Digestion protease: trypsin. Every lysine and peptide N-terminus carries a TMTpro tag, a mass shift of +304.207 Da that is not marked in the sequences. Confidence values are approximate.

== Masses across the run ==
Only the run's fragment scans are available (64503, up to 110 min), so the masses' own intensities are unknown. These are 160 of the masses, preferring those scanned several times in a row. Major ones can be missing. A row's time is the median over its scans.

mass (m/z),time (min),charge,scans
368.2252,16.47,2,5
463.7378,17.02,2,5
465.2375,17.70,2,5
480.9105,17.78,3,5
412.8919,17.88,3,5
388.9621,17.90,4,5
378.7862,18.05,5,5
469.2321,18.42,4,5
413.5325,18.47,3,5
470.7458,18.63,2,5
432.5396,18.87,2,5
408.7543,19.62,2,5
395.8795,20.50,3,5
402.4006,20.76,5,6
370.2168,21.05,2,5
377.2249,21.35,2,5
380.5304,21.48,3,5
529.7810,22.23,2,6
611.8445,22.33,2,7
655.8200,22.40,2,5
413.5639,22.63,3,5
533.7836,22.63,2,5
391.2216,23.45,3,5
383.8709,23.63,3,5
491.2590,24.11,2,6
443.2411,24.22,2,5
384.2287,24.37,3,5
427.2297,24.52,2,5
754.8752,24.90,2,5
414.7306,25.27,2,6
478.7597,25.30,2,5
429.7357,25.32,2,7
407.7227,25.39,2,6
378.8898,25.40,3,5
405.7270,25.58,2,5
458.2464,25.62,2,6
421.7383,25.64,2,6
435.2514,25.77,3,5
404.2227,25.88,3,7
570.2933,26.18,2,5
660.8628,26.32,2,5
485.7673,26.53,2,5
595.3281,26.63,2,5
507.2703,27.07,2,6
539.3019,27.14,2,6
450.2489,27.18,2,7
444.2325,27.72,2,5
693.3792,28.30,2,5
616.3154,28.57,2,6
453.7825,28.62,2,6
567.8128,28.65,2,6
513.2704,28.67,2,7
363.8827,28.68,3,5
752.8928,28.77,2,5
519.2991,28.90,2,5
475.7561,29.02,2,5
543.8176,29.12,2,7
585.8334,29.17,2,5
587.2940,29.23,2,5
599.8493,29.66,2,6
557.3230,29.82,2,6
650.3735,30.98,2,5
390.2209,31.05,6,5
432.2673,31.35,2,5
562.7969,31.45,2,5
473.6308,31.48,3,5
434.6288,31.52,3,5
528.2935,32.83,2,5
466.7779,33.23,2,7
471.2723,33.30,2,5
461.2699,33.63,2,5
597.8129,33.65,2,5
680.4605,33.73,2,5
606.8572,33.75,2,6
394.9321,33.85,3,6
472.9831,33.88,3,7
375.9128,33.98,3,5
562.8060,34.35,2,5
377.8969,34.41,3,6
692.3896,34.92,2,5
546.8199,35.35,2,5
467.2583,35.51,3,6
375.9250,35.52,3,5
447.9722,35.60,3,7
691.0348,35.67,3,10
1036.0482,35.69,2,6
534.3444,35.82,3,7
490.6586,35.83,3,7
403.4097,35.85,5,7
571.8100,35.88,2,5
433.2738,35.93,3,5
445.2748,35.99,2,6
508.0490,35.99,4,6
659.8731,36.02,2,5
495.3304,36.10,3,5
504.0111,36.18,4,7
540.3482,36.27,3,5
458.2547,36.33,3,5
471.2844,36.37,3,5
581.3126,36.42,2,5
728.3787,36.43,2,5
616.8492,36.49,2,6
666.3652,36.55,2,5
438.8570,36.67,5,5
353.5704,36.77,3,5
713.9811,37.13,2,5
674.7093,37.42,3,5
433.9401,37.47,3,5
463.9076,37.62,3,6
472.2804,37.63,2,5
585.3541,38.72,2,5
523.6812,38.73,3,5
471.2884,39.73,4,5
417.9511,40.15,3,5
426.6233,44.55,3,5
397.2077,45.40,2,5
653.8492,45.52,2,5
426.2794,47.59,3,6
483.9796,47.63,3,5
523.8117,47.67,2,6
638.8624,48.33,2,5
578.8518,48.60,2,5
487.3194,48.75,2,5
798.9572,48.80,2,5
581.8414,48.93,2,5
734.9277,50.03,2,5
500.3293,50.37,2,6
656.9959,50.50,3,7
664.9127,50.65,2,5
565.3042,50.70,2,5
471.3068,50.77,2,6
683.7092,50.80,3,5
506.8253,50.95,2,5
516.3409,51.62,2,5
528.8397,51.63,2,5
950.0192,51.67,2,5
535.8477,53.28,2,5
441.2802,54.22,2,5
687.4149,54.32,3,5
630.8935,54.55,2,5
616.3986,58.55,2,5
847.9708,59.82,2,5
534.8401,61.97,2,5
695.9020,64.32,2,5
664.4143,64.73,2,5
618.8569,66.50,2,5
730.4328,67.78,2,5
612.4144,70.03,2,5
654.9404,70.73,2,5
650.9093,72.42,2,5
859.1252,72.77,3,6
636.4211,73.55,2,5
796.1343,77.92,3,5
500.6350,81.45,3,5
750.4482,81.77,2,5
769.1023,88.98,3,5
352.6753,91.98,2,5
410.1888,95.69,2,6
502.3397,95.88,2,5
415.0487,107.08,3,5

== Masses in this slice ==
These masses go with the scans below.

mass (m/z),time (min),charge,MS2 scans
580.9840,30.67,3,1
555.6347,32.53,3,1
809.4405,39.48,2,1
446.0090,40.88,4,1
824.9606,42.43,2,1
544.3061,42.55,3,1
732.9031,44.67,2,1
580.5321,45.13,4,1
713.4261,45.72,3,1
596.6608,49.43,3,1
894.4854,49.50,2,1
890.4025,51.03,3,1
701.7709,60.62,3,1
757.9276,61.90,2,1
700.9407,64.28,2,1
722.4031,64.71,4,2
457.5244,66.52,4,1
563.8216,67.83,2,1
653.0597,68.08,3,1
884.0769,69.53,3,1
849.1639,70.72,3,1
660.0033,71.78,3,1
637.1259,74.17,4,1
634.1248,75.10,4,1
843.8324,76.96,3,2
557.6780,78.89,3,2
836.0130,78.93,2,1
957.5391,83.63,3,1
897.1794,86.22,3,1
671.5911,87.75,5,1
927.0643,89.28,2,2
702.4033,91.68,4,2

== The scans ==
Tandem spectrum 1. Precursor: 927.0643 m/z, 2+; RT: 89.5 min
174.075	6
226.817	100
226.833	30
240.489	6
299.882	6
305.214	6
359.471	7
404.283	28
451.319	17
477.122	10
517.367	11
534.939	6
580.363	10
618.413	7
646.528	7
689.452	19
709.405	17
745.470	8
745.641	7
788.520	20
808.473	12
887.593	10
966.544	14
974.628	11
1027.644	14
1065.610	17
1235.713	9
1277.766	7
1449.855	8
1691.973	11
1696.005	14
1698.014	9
Shortlist:
#1 VLTAVVSAVEEK (0.99)
Marked peaks: 451.319 [y1]; 580.363 [y2]; 709.405 [y3]; 808.473 [y4]; 966.544 [y6]; 1065.610 [y7]; 1235.713 [y9]; 1449.855 [y11]; 404.283 [b1]; 517.367 [b2]; 618.413 [b3]; 689.452 [b4]; 788.520 [b5]; 887.593 [b6]; 974.628 [b7]; 1027.644 [b8-H2O]; 305.214 [whole tag]

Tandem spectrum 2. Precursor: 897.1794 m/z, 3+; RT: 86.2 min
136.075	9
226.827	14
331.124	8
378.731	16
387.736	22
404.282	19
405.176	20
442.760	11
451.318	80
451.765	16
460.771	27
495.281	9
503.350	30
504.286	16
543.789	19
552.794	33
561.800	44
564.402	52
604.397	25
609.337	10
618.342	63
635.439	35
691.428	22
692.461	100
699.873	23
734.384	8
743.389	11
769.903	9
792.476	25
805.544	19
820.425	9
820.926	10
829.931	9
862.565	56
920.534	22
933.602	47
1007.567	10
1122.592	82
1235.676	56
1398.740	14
Shortlist:
#1 VVTSTQSDIYSATVAGIGALK (0.50)
#2 VVTSTQSDLYSATVAGIGALK (0.50)
I/L variants: identical fragment masses.
Marked peaks (best match): 451.318 [y1]; 564.402 [y2]; 635.439 [y3]; 692.461 [y4]; 805.544 [y5]; 862.565 [y6]; 933.602 [y7]; 404.282 [b1]; 503.350 [b2]; 604.397 [b3]; 691.428 [b4]; 792.476 [b5]; 920.534 [b6]; 1007.567 [b7]; 1122.592 [b8]; 1235.676 [b9]; 1398.740 [b10]; 331.124 [int(QSD)]; 136.075 [imm. Y]

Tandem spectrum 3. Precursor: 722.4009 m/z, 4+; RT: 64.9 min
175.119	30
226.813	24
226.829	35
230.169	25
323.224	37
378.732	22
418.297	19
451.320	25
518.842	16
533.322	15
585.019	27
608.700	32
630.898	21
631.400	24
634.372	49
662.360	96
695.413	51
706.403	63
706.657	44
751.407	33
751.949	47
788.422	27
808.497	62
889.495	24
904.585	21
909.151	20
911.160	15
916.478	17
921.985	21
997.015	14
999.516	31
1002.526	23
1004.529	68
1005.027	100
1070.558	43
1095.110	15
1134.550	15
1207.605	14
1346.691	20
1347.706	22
Shortlist:
#1 DLTPPKEILHAM[+15.9949]QAQITAER (0.90)
Marked peaks: 175.119 [y1]; 788.422 [y7]; 916.478 [y8]; 1134.550 [y10]; 533.322 [b2]; 634.372 [b3]; 630.898 [b6^2]; 695.413 [b7^2]; 751.949 [b8^2]; 808.497 [b9^2]; 585.019 [b10^3]; 608.700 [b11^3]; 999.516 [y9-CH4SO]; 1070.558 [y10-CH4SO]; 1207.605 [y11-CH4SO]; 706.403 [parent-CH4SO^4]; 631.400 [b6^2 isotope]; 706.657 [parent-CH4SO^4 isotope]

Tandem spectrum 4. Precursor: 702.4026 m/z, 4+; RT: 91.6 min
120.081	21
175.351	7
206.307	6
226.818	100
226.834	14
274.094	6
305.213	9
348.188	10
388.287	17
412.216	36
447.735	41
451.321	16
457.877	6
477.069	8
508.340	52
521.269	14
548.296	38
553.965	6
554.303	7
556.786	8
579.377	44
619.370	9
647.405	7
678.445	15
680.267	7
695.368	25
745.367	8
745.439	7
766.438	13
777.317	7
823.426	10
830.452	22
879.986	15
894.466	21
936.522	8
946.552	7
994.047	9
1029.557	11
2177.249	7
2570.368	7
Shortlist:
#1 DAGFQAFADKVLDAAVAGK (0.99)
Marked peaks: 451.321 [y1]; 508.340 [y2]; 579.377 [y3]; 678.445 [y4]; 548.296 [b3]; 695.368 [b4]; 823.426 [b5]; 894.466 [b6]; 830.452 [b10^2]; 879.986 [b11^2]; 936.522 [b12^2]; 994.047 [b13^2]; 1029.557 [b14^2]; 619.370 [int(ADK)]; 647.405 [int(DKV)]; 766.438 [int(FADK)]; 120.081 [imm. F]; 305.213 [whole tag]

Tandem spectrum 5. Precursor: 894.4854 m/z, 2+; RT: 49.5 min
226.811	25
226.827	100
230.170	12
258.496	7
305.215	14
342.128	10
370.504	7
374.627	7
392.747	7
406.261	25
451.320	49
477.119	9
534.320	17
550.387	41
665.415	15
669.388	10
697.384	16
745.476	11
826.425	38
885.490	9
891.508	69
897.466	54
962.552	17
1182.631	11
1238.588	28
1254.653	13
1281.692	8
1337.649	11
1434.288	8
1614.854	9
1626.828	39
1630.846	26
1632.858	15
Shortlist:
#1 TQYEAPEDVK (0.99)
Marked peaks: 451.320 [y1]; 550.387 [y2]; 665.415 [y3]; 891.508 [y5]; 962.552 [y6]; 1254.653 [y8]; 406.261 [b1]; 534.320 [b2]; 697.384 [b3]; 826.425 [b4]; 897.466 [b5]; 1238.588 [b8]; 1337.649 [b9]; 669.388 [a3]; 885.490 [parent-H2O^2]; 342.128 [int(PED)]; 305.215 [whole tag]

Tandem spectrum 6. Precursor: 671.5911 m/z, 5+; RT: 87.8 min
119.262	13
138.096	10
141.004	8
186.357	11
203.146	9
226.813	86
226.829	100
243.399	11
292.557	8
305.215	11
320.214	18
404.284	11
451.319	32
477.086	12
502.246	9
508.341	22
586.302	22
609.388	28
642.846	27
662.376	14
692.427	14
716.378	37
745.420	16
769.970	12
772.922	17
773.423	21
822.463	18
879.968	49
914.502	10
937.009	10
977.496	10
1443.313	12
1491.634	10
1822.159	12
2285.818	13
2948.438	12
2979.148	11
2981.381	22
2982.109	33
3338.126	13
Shortlist:
#1 VVSGGTDNHLFLVDLVDKNLTGK (0.99)
Marked peaks: 451.319 [y1]; 508.341 [y2]; 609.388 [y3]; 692.427 [y7^2]; 404.284 [b1]; 586.302 [b9^2]; 642.846 [b10^2]; 716.378 [b11^2]; 772.922 [b12^2]; 822.463 [b13^2]; 879.968 [b14^2]; 1443.313 [b22-H2O^2]; 662.376 [int(DKN)]; 305.215 [whole tag]; 773.423 [b12^2 isotope]

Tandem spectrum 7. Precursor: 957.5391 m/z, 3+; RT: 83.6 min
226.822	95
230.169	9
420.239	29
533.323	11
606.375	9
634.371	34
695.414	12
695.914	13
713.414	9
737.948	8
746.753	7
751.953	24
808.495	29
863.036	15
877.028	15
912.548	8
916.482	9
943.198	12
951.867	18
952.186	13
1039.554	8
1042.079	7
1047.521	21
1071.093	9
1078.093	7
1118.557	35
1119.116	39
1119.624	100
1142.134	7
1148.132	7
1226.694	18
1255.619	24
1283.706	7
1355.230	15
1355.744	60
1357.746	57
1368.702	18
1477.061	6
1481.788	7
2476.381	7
Compared with scan 3, this peptide measures about 15.98 Da lighter. Recurring here: scan 3's b2, b3, b7^2, b8^2, b9^2 and y8. Moved by the same mass: scan 3's y10 to 1118.557.
Shortlist:
#1 DLTPPKEILHAMQAQITAER (0.99)
Marked peaks: 916.482 [y8]; 1047.521 [y9]; 1118.557 [y10]; 1255.619 [y11]; 1368.702 [y12]; 1481.788 [y13]; 1119.116 [y17^2]; 420.239 [b1]; 533.323 [b2]; 634.371 [b3]; 695.414 [b7^2]; 751.953 [b8^2]; 808.495 [b9^2]; 877.028 [b10^2]; 912.548 [b11^2]; 713.414 [b4-H2O]; 606.375 [a3]; 951.867 [parent-NH3^3]; 695.914 [b7^2 isotope]; 1119.624 [y17^2 isotope]

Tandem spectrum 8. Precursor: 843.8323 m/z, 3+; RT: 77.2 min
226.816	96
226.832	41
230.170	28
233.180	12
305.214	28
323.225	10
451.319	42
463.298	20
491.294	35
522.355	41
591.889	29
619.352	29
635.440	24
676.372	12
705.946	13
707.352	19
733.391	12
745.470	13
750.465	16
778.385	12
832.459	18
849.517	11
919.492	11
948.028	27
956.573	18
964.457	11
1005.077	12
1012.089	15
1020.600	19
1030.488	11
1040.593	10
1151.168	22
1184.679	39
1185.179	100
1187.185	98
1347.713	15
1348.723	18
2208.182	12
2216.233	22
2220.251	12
Shortlist:
#1 WQGGVSLSLDKDIAK (0.99)
Marked peaks: 451.319 [y1]; 522.355 [y2]; 635.440 [y3]; 750.465 [y4]; 591.889 [y5^2]; 705.946 [y7^2]; 849.517 [y10^2]; 491.294 [b1]; 619.352 [b2]; 676.372 [b3]; 733.391 [b4]; 832.459 [b5]; 919.492 [b6]; 1347.713 [b10]; 948.028 [b12^2]; 463.298 [a1]; 305.214 [whole tag]; 1348.723 [b10 isotope]

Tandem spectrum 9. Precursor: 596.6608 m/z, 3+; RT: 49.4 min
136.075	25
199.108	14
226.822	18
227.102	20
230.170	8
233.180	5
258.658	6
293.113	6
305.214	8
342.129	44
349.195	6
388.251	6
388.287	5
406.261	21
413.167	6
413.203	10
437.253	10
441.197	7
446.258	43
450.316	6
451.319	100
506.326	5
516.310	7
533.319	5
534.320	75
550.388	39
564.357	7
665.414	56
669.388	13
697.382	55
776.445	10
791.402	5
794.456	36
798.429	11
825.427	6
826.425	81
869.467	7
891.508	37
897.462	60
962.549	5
Same neutral mass as scan 5, in a different charge state and at about the same time. The peaks in common include scan 5's b3, b4, b5, y1, y2, y3, y5 and y6.
Shortlist:
#1 TQYEAPEDVK (0.99)
Marked peaks: 451.319 [y1]; 550.388 [y2]; 665.414 [y3]; 794.456 [y4]; 891.508 [y5]; 446.258 [y5^2]; 962.549 [y6]; 406.261 [b1]; 534.320 [b2]; 697.382 [b3]; 826.425 [b4]; 897.462 [b5]; 776.445 [y4-H2O]; 437.253 [y5-H2O^2]; 516.310 [b2-H2O]; 506.326 [a2]; 669.388 [a3]; 798.429 [a4]; 869.467 [a5]; 199.108 [int(PE-CO)]; 227.102 [int(PE)]; 293.113 [int(YE)]; 342.129 [int(PED)]; 413.167 [int(APED)]; 441.197 [int(PEDV)]; 136.075 [imm. Y]; 305.214 [whole tag]

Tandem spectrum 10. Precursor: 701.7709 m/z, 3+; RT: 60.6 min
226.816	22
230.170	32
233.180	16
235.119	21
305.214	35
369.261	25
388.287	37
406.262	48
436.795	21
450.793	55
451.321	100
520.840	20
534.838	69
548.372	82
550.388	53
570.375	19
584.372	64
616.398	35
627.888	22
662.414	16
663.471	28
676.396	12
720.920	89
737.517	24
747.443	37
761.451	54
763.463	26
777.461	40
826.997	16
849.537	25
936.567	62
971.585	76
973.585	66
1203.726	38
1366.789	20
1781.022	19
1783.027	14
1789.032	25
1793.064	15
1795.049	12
Shortlist:
#1 KYPAVSGEIVK (0.99)
Marked peaks: 451.321 [y1]; 550.388 [y2]; 663.471 [y3]; 849.537 [y5]; 936.567 [y6]; 1203.726 [y9]; 1366.789 [y10]; 737.517 [b1]; 369.261 [b1^2]; 450.793 [b2^2]; 534.838 [b4^2]; 584.372 [b5^2]; 627.888 [b6^2]; 720.920 [b8^2]; 777.461 [b9^2]; 826.997 [b10^2]; 305.214 [whole tag]
Further peaks fit a co-eluting peptide: TPIMVNEKPHTWTNPK/4 at m/z 702.15, with 548.372 [y2]; 616.398 [b3]; 662.414 [y3]; 747.443 [b4]; 763.463 [y4]

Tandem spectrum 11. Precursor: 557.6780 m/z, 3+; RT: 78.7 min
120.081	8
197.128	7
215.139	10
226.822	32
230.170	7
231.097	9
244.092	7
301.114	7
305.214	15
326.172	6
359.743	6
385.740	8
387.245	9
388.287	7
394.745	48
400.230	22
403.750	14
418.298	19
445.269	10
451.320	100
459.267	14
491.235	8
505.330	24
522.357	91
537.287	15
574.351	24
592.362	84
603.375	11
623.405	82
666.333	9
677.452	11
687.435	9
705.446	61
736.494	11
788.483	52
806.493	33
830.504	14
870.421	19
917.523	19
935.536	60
Shortlist:
#1 LSSLTELTAK (0.99)
Marked peaks: 451.320 [y1]; 522.357 [y2]; 623.405 [y3]; 736.494 [y4]; 418.298 [b1]; 505.330 [b2]; 592.362 [b3]; 705.446 [b4]; 806.493 [b5]; 935.536 [b6]; 359.743 [y4-H2O^2]; 574.351 [b3-H2O]; 687.435 [b4-H2O]; 788.483 [b5-H2O]; 917.523 [b6-H2O]; 677.452 [a4]; 197.128 [int(LT-H2O)]; 215.139 [int(LT)]; 231.097 [int(TE)]; 305.214 [whole tag]

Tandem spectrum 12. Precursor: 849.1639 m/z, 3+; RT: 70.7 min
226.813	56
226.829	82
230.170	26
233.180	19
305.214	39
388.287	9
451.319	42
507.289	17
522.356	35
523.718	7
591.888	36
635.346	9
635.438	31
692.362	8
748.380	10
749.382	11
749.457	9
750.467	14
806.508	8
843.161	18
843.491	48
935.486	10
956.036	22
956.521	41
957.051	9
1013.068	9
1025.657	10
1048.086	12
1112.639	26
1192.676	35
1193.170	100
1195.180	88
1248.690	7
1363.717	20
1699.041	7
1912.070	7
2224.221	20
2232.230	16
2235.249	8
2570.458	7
Relative to scan 8, this peptide measures about 15.99 Da heavier. The peaks in common include scan 8's y1, y2, y3, y4 and y5^2. Shifted by that mass: scan 8's b1 to 507.289, b2 to 635.346, b3 to 692.362, b4 to 749.382, b6 to 935.486.
Shortlist:
#1 W[+15.9949]QGGVSLSLDKDIAK (0.90)
Marked peaks: 451.319 [y1]; 522.356 [y2]; 635.438 [y3]; 750.467 [y4]; 591.888 [y5^2]; 749.457 [y8^2]; 507.289 [b1]; 635.346 [b2]; 692.362 [b3]; 749.382 [b4]; 935.486 [b6]; 1248.690 [b9]; 1363.717 [b10]; 956.036 [b12^2]; 1048.086 [b14^2]; 843.161 [parent-H2O^3]; 843.491 [parent-NH3^3]; 305.214 [whole tag]

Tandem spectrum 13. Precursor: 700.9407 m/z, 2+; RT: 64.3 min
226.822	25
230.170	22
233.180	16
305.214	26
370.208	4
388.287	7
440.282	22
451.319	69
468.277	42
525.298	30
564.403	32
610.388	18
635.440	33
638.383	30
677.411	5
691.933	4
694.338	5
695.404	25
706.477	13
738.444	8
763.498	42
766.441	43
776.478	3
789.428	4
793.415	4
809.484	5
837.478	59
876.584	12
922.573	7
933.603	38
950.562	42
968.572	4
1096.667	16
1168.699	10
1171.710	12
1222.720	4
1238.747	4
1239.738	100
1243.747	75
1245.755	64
Shortlist:
#1 YGLGAAIK (0.99)
Marked peaks: 451.319 [y1]; 564.403 [y2]; 635.440 [y3]; 706.477 [y4]; 763.498 [y5]; 876.584 [y6]; 933.603 [y7]; 468.277 [b1]; 525.298 [b2]; 638.383 [b3]; 695.404 [b4]; 766.441 [b5]; 837.478 [b6]; 950.562 [b7]; 440.282 [a1]; 610.388 [a3]; 738.444 [a5]; 809.484 [a6]; 922.573 [a7]; 691.933 [parent-H2O^2]; 305.214 [whole tag]

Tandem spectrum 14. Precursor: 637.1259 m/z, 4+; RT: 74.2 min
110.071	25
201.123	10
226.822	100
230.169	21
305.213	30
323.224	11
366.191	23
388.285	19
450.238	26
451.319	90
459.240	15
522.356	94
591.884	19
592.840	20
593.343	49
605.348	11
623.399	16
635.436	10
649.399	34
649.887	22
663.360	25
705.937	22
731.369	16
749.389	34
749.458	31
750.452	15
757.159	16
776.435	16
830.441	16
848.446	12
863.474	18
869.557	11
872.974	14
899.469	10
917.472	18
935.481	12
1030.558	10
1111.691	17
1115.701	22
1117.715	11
Same neutral mass as scan 12, at another charge, but 3 min later. The peaks in common include scan 12's b4, b6, y1, y2, y3, y4, y5^2 and y8^2.
Shortlist:
#1 W[+15.9949]QGGVSLSLDKDIAK (0.70)
Marked peaks: 451.319 [y1]; 522.356 [y2]; 635.436 [y3]; 750.452 [y4]; 591.884 [y5^2]; 649.399 [y6^2]; 705.937 [y7^2]; 749.458 [y8^2]; 749.389 [b4]; 848.446 [b5]; 935.481 [b6]; 731.369 [b4-H2O]; 830.441 [b5-H2O]; 917.472 [b6-H2O]; 1030.558 [b7-H2O]; 201.123 [int(SL)]; 663.360 [int(DKD)]; 305.213 [whole tag]

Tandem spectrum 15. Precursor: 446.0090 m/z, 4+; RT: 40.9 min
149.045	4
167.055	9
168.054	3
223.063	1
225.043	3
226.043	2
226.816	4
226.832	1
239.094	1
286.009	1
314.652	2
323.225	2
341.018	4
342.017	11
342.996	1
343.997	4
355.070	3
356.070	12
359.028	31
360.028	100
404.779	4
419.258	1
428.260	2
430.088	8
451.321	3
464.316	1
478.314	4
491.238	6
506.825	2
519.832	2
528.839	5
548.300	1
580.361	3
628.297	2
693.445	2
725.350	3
Shortlist:
#1 KAFTPHGGMAR (0.90)
Marked peaks: 491.238 [y5]; 628.297 [y6]; 314.652 [y6^2]; 725.350 [y7]; 404.779 [b2^2]; 478.314 [b3^2]; 528.839 [b4^2]; 519.832 [b4-H2O^2]

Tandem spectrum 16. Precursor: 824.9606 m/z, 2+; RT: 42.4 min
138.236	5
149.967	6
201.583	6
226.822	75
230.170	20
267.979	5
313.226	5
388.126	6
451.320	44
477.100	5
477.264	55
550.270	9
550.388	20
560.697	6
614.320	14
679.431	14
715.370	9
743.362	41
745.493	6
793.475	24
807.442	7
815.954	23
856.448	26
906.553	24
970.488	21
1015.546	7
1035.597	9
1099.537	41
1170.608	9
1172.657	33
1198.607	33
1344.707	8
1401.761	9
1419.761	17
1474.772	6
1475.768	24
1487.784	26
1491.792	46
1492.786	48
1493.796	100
Shortlist:
#1 GDHELNEVK (0.99)
Marked peaks: 451.320 [y1]; 550.388 [y2]; 679.431 [y3]; 793.475 [y4]; 906.553 [y5]; 1035.597 [y6]; 1172.657 [y7]; 477.264 [b2]; 614.320 [b3]; 743.362 [b4]; 856.448 [b5]; 970.488 [b6]; 1099.537 [b7]; 550.270 [b7^2]; 1198.607 [b8]; 715.370 [a4]; 1170.608 [a8]; 815.954 [parent-H2O^2]

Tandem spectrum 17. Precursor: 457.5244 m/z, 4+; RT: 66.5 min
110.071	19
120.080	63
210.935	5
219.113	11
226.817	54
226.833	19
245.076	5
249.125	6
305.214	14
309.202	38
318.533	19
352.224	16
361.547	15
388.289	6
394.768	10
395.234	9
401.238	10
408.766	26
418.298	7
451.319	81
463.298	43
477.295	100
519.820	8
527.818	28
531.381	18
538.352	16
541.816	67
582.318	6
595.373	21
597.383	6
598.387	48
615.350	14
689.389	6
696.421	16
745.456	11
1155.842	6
Shortlist:
#1 IREIHEFFK (0.99)
Marked peaks: 451.319 [y1]; 598.387 [y2]; 745.456 [y3]; 418.298 [b1]; 352.224 [b3^2]; 408.766 [b4^2]; 477.295 [b5^2]; 318.533 [b5^3]; 541.816 [b6^2]; 361.547 [b6^3]; 615.350 [b7^2]; 110.071 [imm. H]; 120.080 [imm. F]; 305.214 [whole tag]

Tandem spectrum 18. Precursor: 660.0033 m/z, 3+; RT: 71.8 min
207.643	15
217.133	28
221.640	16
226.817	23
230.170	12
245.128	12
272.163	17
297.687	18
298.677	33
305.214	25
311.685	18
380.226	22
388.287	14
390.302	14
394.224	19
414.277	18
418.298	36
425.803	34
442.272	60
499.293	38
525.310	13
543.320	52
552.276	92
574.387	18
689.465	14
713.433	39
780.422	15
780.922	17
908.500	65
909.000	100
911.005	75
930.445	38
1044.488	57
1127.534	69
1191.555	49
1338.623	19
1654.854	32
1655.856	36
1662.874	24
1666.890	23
Shortlist:
#1 HTPFFNGYRPQFY (0.99)
Marked peaks: 930.445 [y7]; 1044.488 [y8]; 1191.555 [y9]; 1338.623 [y10]; 442.272 [b1]; 221.640 [b1^2]; 543.320 [b2]; 272.163 [b2^2]; 394.224 [b4^2]; 525.310 [b2-H2O]; 311.685 [b3-H2O^2]; 414.277 [a1]; 305.214 [whole tag]

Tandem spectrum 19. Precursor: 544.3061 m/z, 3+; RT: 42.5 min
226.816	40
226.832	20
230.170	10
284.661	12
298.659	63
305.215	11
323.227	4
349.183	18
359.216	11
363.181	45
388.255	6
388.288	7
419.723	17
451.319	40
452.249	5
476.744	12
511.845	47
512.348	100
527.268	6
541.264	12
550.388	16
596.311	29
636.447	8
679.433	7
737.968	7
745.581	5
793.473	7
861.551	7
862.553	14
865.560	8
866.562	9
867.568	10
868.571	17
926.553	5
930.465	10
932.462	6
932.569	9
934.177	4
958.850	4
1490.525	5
Compared with scan 16, the neutral mass is about 18.01 Da lighter. Shared peaks include that scan's y1, y2, y3 and y4. Shifted by that mass, divided by the ion's charge: that scan's b3 to 596.311, b7^2 to 541.264.
Shortlist:
#1 GD[-18.0106]HELNEVK (0.85)
Marked peaks: 451.319 [y1]; 550.388 [y2]; 679.433 [y3]; 793.473 [y4]; 596.311 [b3]; 298.659 [b3^2]; 363.181 [b4^2]; 419.723 [b5^2]; 476.744 [b6^2]; 541.264 [b7^2]; 305.215 [whole tag]

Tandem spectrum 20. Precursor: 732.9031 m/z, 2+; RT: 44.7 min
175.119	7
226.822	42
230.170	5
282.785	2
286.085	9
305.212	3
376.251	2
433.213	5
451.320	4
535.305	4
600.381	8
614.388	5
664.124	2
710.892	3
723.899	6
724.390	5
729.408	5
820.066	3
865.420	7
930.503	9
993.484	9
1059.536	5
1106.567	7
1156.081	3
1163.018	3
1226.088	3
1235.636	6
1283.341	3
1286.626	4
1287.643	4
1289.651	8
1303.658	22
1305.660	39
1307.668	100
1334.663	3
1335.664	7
Shortlist:
#1 TQ[+0.9840]SNEQLLAR (0.99)
Marked peaks: 175.119 [y1]; 600.381 [y5]; 930.503 [y8]; 1059.536 [y9]; 535.305 [b2]; 865.420 [b5]; 993.484 [b6]; 1106.567 [b7]; 723.899 [parent-H2O^2]; 724.390 [parent-NH3^2]; 305.212 [whole tag]

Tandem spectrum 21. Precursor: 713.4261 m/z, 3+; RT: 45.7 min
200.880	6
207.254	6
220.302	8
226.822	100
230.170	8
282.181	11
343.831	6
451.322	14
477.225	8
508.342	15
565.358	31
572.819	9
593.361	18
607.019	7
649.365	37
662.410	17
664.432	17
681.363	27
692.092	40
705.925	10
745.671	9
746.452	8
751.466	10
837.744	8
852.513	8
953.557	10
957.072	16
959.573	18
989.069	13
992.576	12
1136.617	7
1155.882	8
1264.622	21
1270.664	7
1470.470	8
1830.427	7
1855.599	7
Shortlist:
#1 M[+15.9949]KTTVTTSVGGK (0.99)
Marked peaks: 451.322 [y1]; 508.342 [y2]; 565.358 [y3]; 664.432 [y4]; 751.466 [y5]; 852.513 [y6]; 953.557 [y7]; 593.361 [b5^2]; 692.092 [parent-CH4SO^3]

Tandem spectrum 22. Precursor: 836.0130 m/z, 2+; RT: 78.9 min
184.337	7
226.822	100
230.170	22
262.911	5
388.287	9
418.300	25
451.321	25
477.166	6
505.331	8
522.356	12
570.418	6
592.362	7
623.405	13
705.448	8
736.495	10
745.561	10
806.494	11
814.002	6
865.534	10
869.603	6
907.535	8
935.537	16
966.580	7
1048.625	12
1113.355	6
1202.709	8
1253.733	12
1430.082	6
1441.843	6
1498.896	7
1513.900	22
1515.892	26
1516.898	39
Same neutral mass as scan 11, in a different charge state and at about the same time. The peaks in common include scan 11's b3, b4, b5, b6, y1, y2, y3 and y4.
Shortlist:
#1 LSSLTELTAK (0.99)
Marked peaks: 451.321 [y1]; 522.356 [y2]; 623.405 [y3]; 736.495 [y4]; 865.534 [y5]; 966.580 [y6]; 1253.733 [y9]; 418.300 [b1]; 505.331 [b2]; 592.362 [b3]; 705.448 [b4]; 806.494 [b5]; 935.537 [b6]; 1048.625 [b7]

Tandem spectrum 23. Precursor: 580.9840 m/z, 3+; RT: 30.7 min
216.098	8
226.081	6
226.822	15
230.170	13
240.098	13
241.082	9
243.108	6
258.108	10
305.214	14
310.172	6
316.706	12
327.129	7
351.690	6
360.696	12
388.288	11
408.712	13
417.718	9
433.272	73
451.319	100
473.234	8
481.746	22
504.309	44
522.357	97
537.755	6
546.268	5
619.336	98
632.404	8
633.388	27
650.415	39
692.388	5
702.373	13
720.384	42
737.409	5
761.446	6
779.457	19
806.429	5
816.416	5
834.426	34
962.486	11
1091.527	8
Shortlist:
#1 QADTNQEQAK (0.99)
Marked peaks: 451.319 [y1]; 522.357 [y2]; 650.415 [y3]; 779.457 [y4]; 433.272 [b1]; 504.309 [b2]; 619.336 [b3]; 720.384 [b4]; 834.426 [b5]; 962.486 [b6]; 1091.527 [b7]; 632.404 [y3-H2O]; 633.388 [y3-NH3]; 761.446 [y4-H2O]; 702.373 [b4-H2O]; 816.416 [b5-H2O]; 692.388 [a4]; 806.429 [a5]; 216.098 [int(TN)]; 240.098 [int(QE-H2O)]; 243.108 [int(NQ)]; 258.108 [int(QE)]; 305.214 [whole tag]

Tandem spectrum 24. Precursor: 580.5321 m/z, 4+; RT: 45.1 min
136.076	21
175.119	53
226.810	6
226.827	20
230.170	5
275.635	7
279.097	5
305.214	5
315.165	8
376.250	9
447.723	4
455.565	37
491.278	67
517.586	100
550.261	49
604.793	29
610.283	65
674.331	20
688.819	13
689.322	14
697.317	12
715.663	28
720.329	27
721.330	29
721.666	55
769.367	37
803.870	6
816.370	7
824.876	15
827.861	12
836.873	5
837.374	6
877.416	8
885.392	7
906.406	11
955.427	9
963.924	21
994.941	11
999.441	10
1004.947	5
Shortlist:
#1 ADYDADRWQSTRPYDR (0.99)
Marked peaks: 175.119 [y1]; 550.261 [y4]; 275.635 [y4^2]; 447.723 [y7^2]; 604.793 [y9^2]; 455.565 [y10^3]; 517.586 [y12^3]; 610.283 [y14^3]; 376.250 [b1]; 491.278 [b2]; 769.367 [b4]; 955.427 [b6]; 715.663 [b15^3]; 877.416 [y7-NH3]; 674.331 [y10-NH3^2]; 824.876 [y13-NH3^2]; 906.406 [y14-NH3^2]; 963.924 [y15-NH3^2]; 279.097 [int(DY)]; 136.076 [imm. Y]; 305.214 [whole tag]

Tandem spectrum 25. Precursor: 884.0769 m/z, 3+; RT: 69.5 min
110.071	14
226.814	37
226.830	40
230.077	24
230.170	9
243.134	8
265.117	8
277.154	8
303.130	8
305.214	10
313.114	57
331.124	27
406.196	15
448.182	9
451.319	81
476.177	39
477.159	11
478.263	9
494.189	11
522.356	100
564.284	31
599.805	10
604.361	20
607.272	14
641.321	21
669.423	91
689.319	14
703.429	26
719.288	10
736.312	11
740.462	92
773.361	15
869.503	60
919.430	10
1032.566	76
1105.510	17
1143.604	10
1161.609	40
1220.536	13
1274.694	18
Shortlist:
#1 IGEVHDGDATMDWMVQEQER (0.90)
Marked peaks: 689.319 [y5]; 919.430 [y7]; 1105.510 [y8]; 1220.536 [y9]; 604.361 [b3]; 703.429 [b4]; 478.263 [b6^2]; 564.284 [b8^2]; 599.805 [b9^2]; 773.361 [b12^2]; 641.321 [b10-H2O^2]; 110.071 [imm. H]; 305.214 [whole tag]

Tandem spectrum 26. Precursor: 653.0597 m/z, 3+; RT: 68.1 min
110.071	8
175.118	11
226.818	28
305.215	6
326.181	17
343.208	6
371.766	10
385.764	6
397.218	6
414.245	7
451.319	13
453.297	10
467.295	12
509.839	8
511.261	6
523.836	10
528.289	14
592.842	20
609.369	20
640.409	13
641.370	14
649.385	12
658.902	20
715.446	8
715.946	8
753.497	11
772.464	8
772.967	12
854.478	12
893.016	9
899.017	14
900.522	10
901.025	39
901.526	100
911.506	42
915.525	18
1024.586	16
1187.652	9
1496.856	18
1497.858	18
Shortlist:
#1 RPVLYLGGGVINAPAR (0.99)
Marked peaks: 175.118 [y1]; 343.208 [y3]; 414.245 [y4]; 528.289 [y5]; 641.370 [y6]; 854.478 [y9]; 911.506 [y10]; 1024.586 [y11]; 1187.652 [y12]; 1496.856 [y15]; 385.764 [b4^2]; 467.295 [b5^2]; 523.836 [b6^2]; 609.369 [b9^2]; 658.902 [b10^2]; 715.446 [b11^2]; 772.464 [b12^2]; 326.181 [y3-NH3]; 397.218 [y4-NH3]; 511.261 [y5-NH3]; 640.409 [b3-NH3]; 753.497 [b4-NH3]; 305.215 [whole tag]; 715.946 [b11^2 isotope]; 772.967 [b12^2 isotope]; 1497.858 [y15 isotope]

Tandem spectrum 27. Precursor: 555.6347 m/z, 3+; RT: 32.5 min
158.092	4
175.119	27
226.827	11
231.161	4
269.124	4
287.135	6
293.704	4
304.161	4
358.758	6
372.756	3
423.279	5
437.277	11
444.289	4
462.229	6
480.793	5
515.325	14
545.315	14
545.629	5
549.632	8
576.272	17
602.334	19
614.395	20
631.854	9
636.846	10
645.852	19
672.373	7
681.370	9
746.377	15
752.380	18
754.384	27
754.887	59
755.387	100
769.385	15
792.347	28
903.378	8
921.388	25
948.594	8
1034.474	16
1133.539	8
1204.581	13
Shortlist:
#1 RAVIESENSAER (0.99)
Marked peaks: 175.119 [y1]; 304.161 [y2]; 462.229 [y4]; 576.272 [y5]; 792.347 [y7]; 921.388 [y8]; 1034.474 [y9]; 1133.539 [y10]; 1204.581 [y11]; 231.161 [b1^2]; 372.756 [b4^2]; 437.277 [b5^2]; 480.793 [b6^2]; 545.315 [b7^2]; 602.334 [b8^2]; 645.852 [b9^2]; 681.370 [b10^2]; 158.092 [y1-NH3]; 287.135 [y2-NH3]; 903.378 [y8-H2O]; 515.325 [b2-NH3]; 614.395 [b3-NH3]; 636.846 [b9-H2O^2]; 549.632 [parent-H2O^3]

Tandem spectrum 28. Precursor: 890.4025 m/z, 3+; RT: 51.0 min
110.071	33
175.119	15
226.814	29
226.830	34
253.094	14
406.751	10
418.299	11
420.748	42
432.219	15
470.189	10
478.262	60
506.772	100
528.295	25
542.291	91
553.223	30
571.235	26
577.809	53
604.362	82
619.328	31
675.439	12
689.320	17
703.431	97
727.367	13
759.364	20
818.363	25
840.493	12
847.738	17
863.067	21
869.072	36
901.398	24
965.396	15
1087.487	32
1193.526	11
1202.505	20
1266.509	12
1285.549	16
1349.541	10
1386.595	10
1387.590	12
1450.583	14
Shortlist:
#1 IGEVHDGDATMDWM[+15.9949]VQEQER selected as M+3 (0.40)
#2 IGEVHDGDATM[+15.9949]DWMVQEQER selected as M+3 (0.30)
#3 IGEVHDGDATMDW[+15.9949]MVQEQER selected as M+3 (0.05)
#4 IGEVHDGDATM[+15.9949]DWMVQ[+0.9840]EQER selected as M+2 (0.05)
Marked peaks (best match): 175.119 [y1]; 432.219 [y3]; 689.320 [y5]; 418.299 [b1]; 604.362 [b3]; 703.431 [b4]; 840.493 [b5]; 420.748 [b5^2]; 478.262 [b6^2]; 506.772 [b7^2]; 675.439 [a4]; 253.094 [int(HD)]; 110.071 [imm. H]

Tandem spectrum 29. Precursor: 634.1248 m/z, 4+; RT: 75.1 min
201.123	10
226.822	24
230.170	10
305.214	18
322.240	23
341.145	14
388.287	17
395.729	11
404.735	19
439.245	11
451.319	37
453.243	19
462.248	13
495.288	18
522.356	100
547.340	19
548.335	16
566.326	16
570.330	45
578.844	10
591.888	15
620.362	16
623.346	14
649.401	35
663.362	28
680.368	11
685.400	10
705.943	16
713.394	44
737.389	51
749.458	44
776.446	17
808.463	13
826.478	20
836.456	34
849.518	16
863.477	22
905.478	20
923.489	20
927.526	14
Compared with scan 8, the neutral mass is about 4.00 Da heavier. Recurring here: scan 8's y1, y2, y5^2, y7^2 and y10^2. Moved by the same mass: scan 8's b1 to 495.288, b2 to 623.346, b3 to 680.368, b4 to 737.389, b5 to 836.456.
Shortlist:
#1 W[+3.9949]QGGVSLSLDKDIAK (0.90)
Marked peaks: 451.319 [y1]; 522.356 [y2]; 591.888 [y5^2]; 649.401 [y6^2]; 705.943 [y7^2]; 749.458 [y8^2]; 849.518 [y10^2]; 495.288 [b1]; 623.346 [b2]; 680.368 [b3]; 737.389 [b4]; 836.456 [b5]; 923.489 [b6]; 905.478 [b6-H2O]; 808.463 [a5]; 201.123 [int(SL)]; 548.335 [int(DK)]; 663.362 [int(DKD)]; 776.446 [int(LDKD)]; 305.214 [whole tag]

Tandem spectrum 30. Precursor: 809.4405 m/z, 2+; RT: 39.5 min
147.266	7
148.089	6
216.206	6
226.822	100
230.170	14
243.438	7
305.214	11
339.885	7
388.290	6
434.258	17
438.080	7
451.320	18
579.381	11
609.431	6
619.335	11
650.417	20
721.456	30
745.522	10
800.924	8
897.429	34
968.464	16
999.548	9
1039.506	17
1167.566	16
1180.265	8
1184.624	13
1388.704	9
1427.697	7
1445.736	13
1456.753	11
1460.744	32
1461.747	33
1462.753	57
Shortlist:
#1 EGQYDAAQK (0.99)
Marked peaks: 451.320 [y1]; 579.381 [y2]; 650.417 [y3]; 721.456 [y4]; 999.548 [y6]; 1184.624 [y8]; 434.258 [b1]; 619.335 [b3]; 897.429 [b5]; 968.464 [b6]; 1039.506 [b7]; 1167.566 [b8]; 800.924 [parent-NH3^2]; 305.214 [whole tag]

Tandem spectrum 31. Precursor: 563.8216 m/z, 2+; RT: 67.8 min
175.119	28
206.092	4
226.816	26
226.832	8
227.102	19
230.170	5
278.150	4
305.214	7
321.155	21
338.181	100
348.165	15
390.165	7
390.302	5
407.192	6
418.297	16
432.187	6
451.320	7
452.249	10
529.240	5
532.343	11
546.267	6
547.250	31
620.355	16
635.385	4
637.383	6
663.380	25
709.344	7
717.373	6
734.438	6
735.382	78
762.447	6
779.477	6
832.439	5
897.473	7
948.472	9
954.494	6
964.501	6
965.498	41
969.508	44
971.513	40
Shortlist:
#1 LGGMVW[+3.9949]R (0.90)
Marked peaks: 175.119 [y1]; 709.344 [y6]; 418.297 [b1]; 532.343 [b3]; 663.380 [b4]; 762.447 [b5]; 348.165 [y2-NH3]; 390.302 [a1]; 635.385 [a4]; 305.214 [whole tag]

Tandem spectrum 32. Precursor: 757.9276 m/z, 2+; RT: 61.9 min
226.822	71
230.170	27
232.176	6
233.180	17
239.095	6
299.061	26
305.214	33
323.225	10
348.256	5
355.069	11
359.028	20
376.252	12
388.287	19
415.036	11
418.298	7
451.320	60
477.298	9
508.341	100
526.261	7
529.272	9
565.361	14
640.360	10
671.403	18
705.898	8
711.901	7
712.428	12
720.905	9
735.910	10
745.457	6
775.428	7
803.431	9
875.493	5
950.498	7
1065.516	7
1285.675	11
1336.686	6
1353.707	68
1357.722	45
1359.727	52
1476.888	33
Shortlist:
#1 ATYYFNK (0.99)
Marked peaks: 451.320 [y1]; 565.361 [y2]; 712.428 [y3]; 875.493 [y4]; 376.252 [b1]; 477.298 [b2]; 640.360 [b3]; 803.431 [b4]; 950.498 [b5]; 348.256 [a1]; 775.428 [a4]; 305.214 [whole tag]

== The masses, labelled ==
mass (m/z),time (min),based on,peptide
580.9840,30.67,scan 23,QADTNQEQAK
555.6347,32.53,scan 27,RAVIESENSAER
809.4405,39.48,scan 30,EGQYDAAQK
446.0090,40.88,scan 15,KAFTPHGGMAR
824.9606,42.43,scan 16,GDHELNEVK
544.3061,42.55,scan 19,GD[-18.0106]HELNEVK
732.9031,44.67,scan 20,TQ[+0.9840]SNEQLLAR
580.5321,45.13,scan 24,ADYDADRWQSTRPYDR
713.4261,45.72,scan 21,M[+15.9949]KTTVTTSVGGK
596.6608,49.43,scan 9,TQYEAPEDVK
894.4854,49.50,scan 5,TQYEAPEDVK
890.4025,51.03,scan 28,IGEVHDGDATMDWM[+15.9949]VQEQER selected as M+3 (only a guess)
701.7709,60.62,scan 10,KYPAVSGEIVK
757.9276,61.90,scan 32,ATYYFNK
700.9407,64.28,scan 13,YGLGAAIK
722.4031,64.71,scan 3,DLTPPKEILHAM[+15.9949]QAQITAER
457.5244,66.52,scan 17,IREIHEFFK
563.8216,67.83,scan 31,LGGMVW[+3.9949]R
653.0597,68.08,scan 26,RPVLYLGGGVINAPAR
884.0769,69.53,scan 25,IGEVHDGDATMDWMVQEQER
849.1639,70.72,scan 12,W[+15.9949]QGGVSLSLDKDIAK
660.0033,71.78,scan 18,HTPFFNGYRPQFY
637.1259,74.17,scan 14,W[+15.9949]QGGVSLSLDKDIAK (uncertain)
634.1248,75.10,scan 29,W[+3.9949]QGGVSLSLDKDIAK
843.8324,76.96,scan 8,WQGGVSLSLDKDIAK
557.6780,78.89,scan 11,LSSLTELTAK
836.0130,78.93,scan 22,LSSLTELTAK
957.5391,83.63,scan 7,DLTPPKEILHAMQAQITAER
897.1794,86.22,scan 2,VVTSTQSDIYSATVAGIGALK (I or L uncertain)
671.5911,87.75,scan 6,VVSGGTDNHLFLVDLVDKNLTGK
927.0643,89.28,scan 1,VLTAVVSAVEEK
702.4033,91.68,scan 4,DAGFQAFADKVLDAAVAGK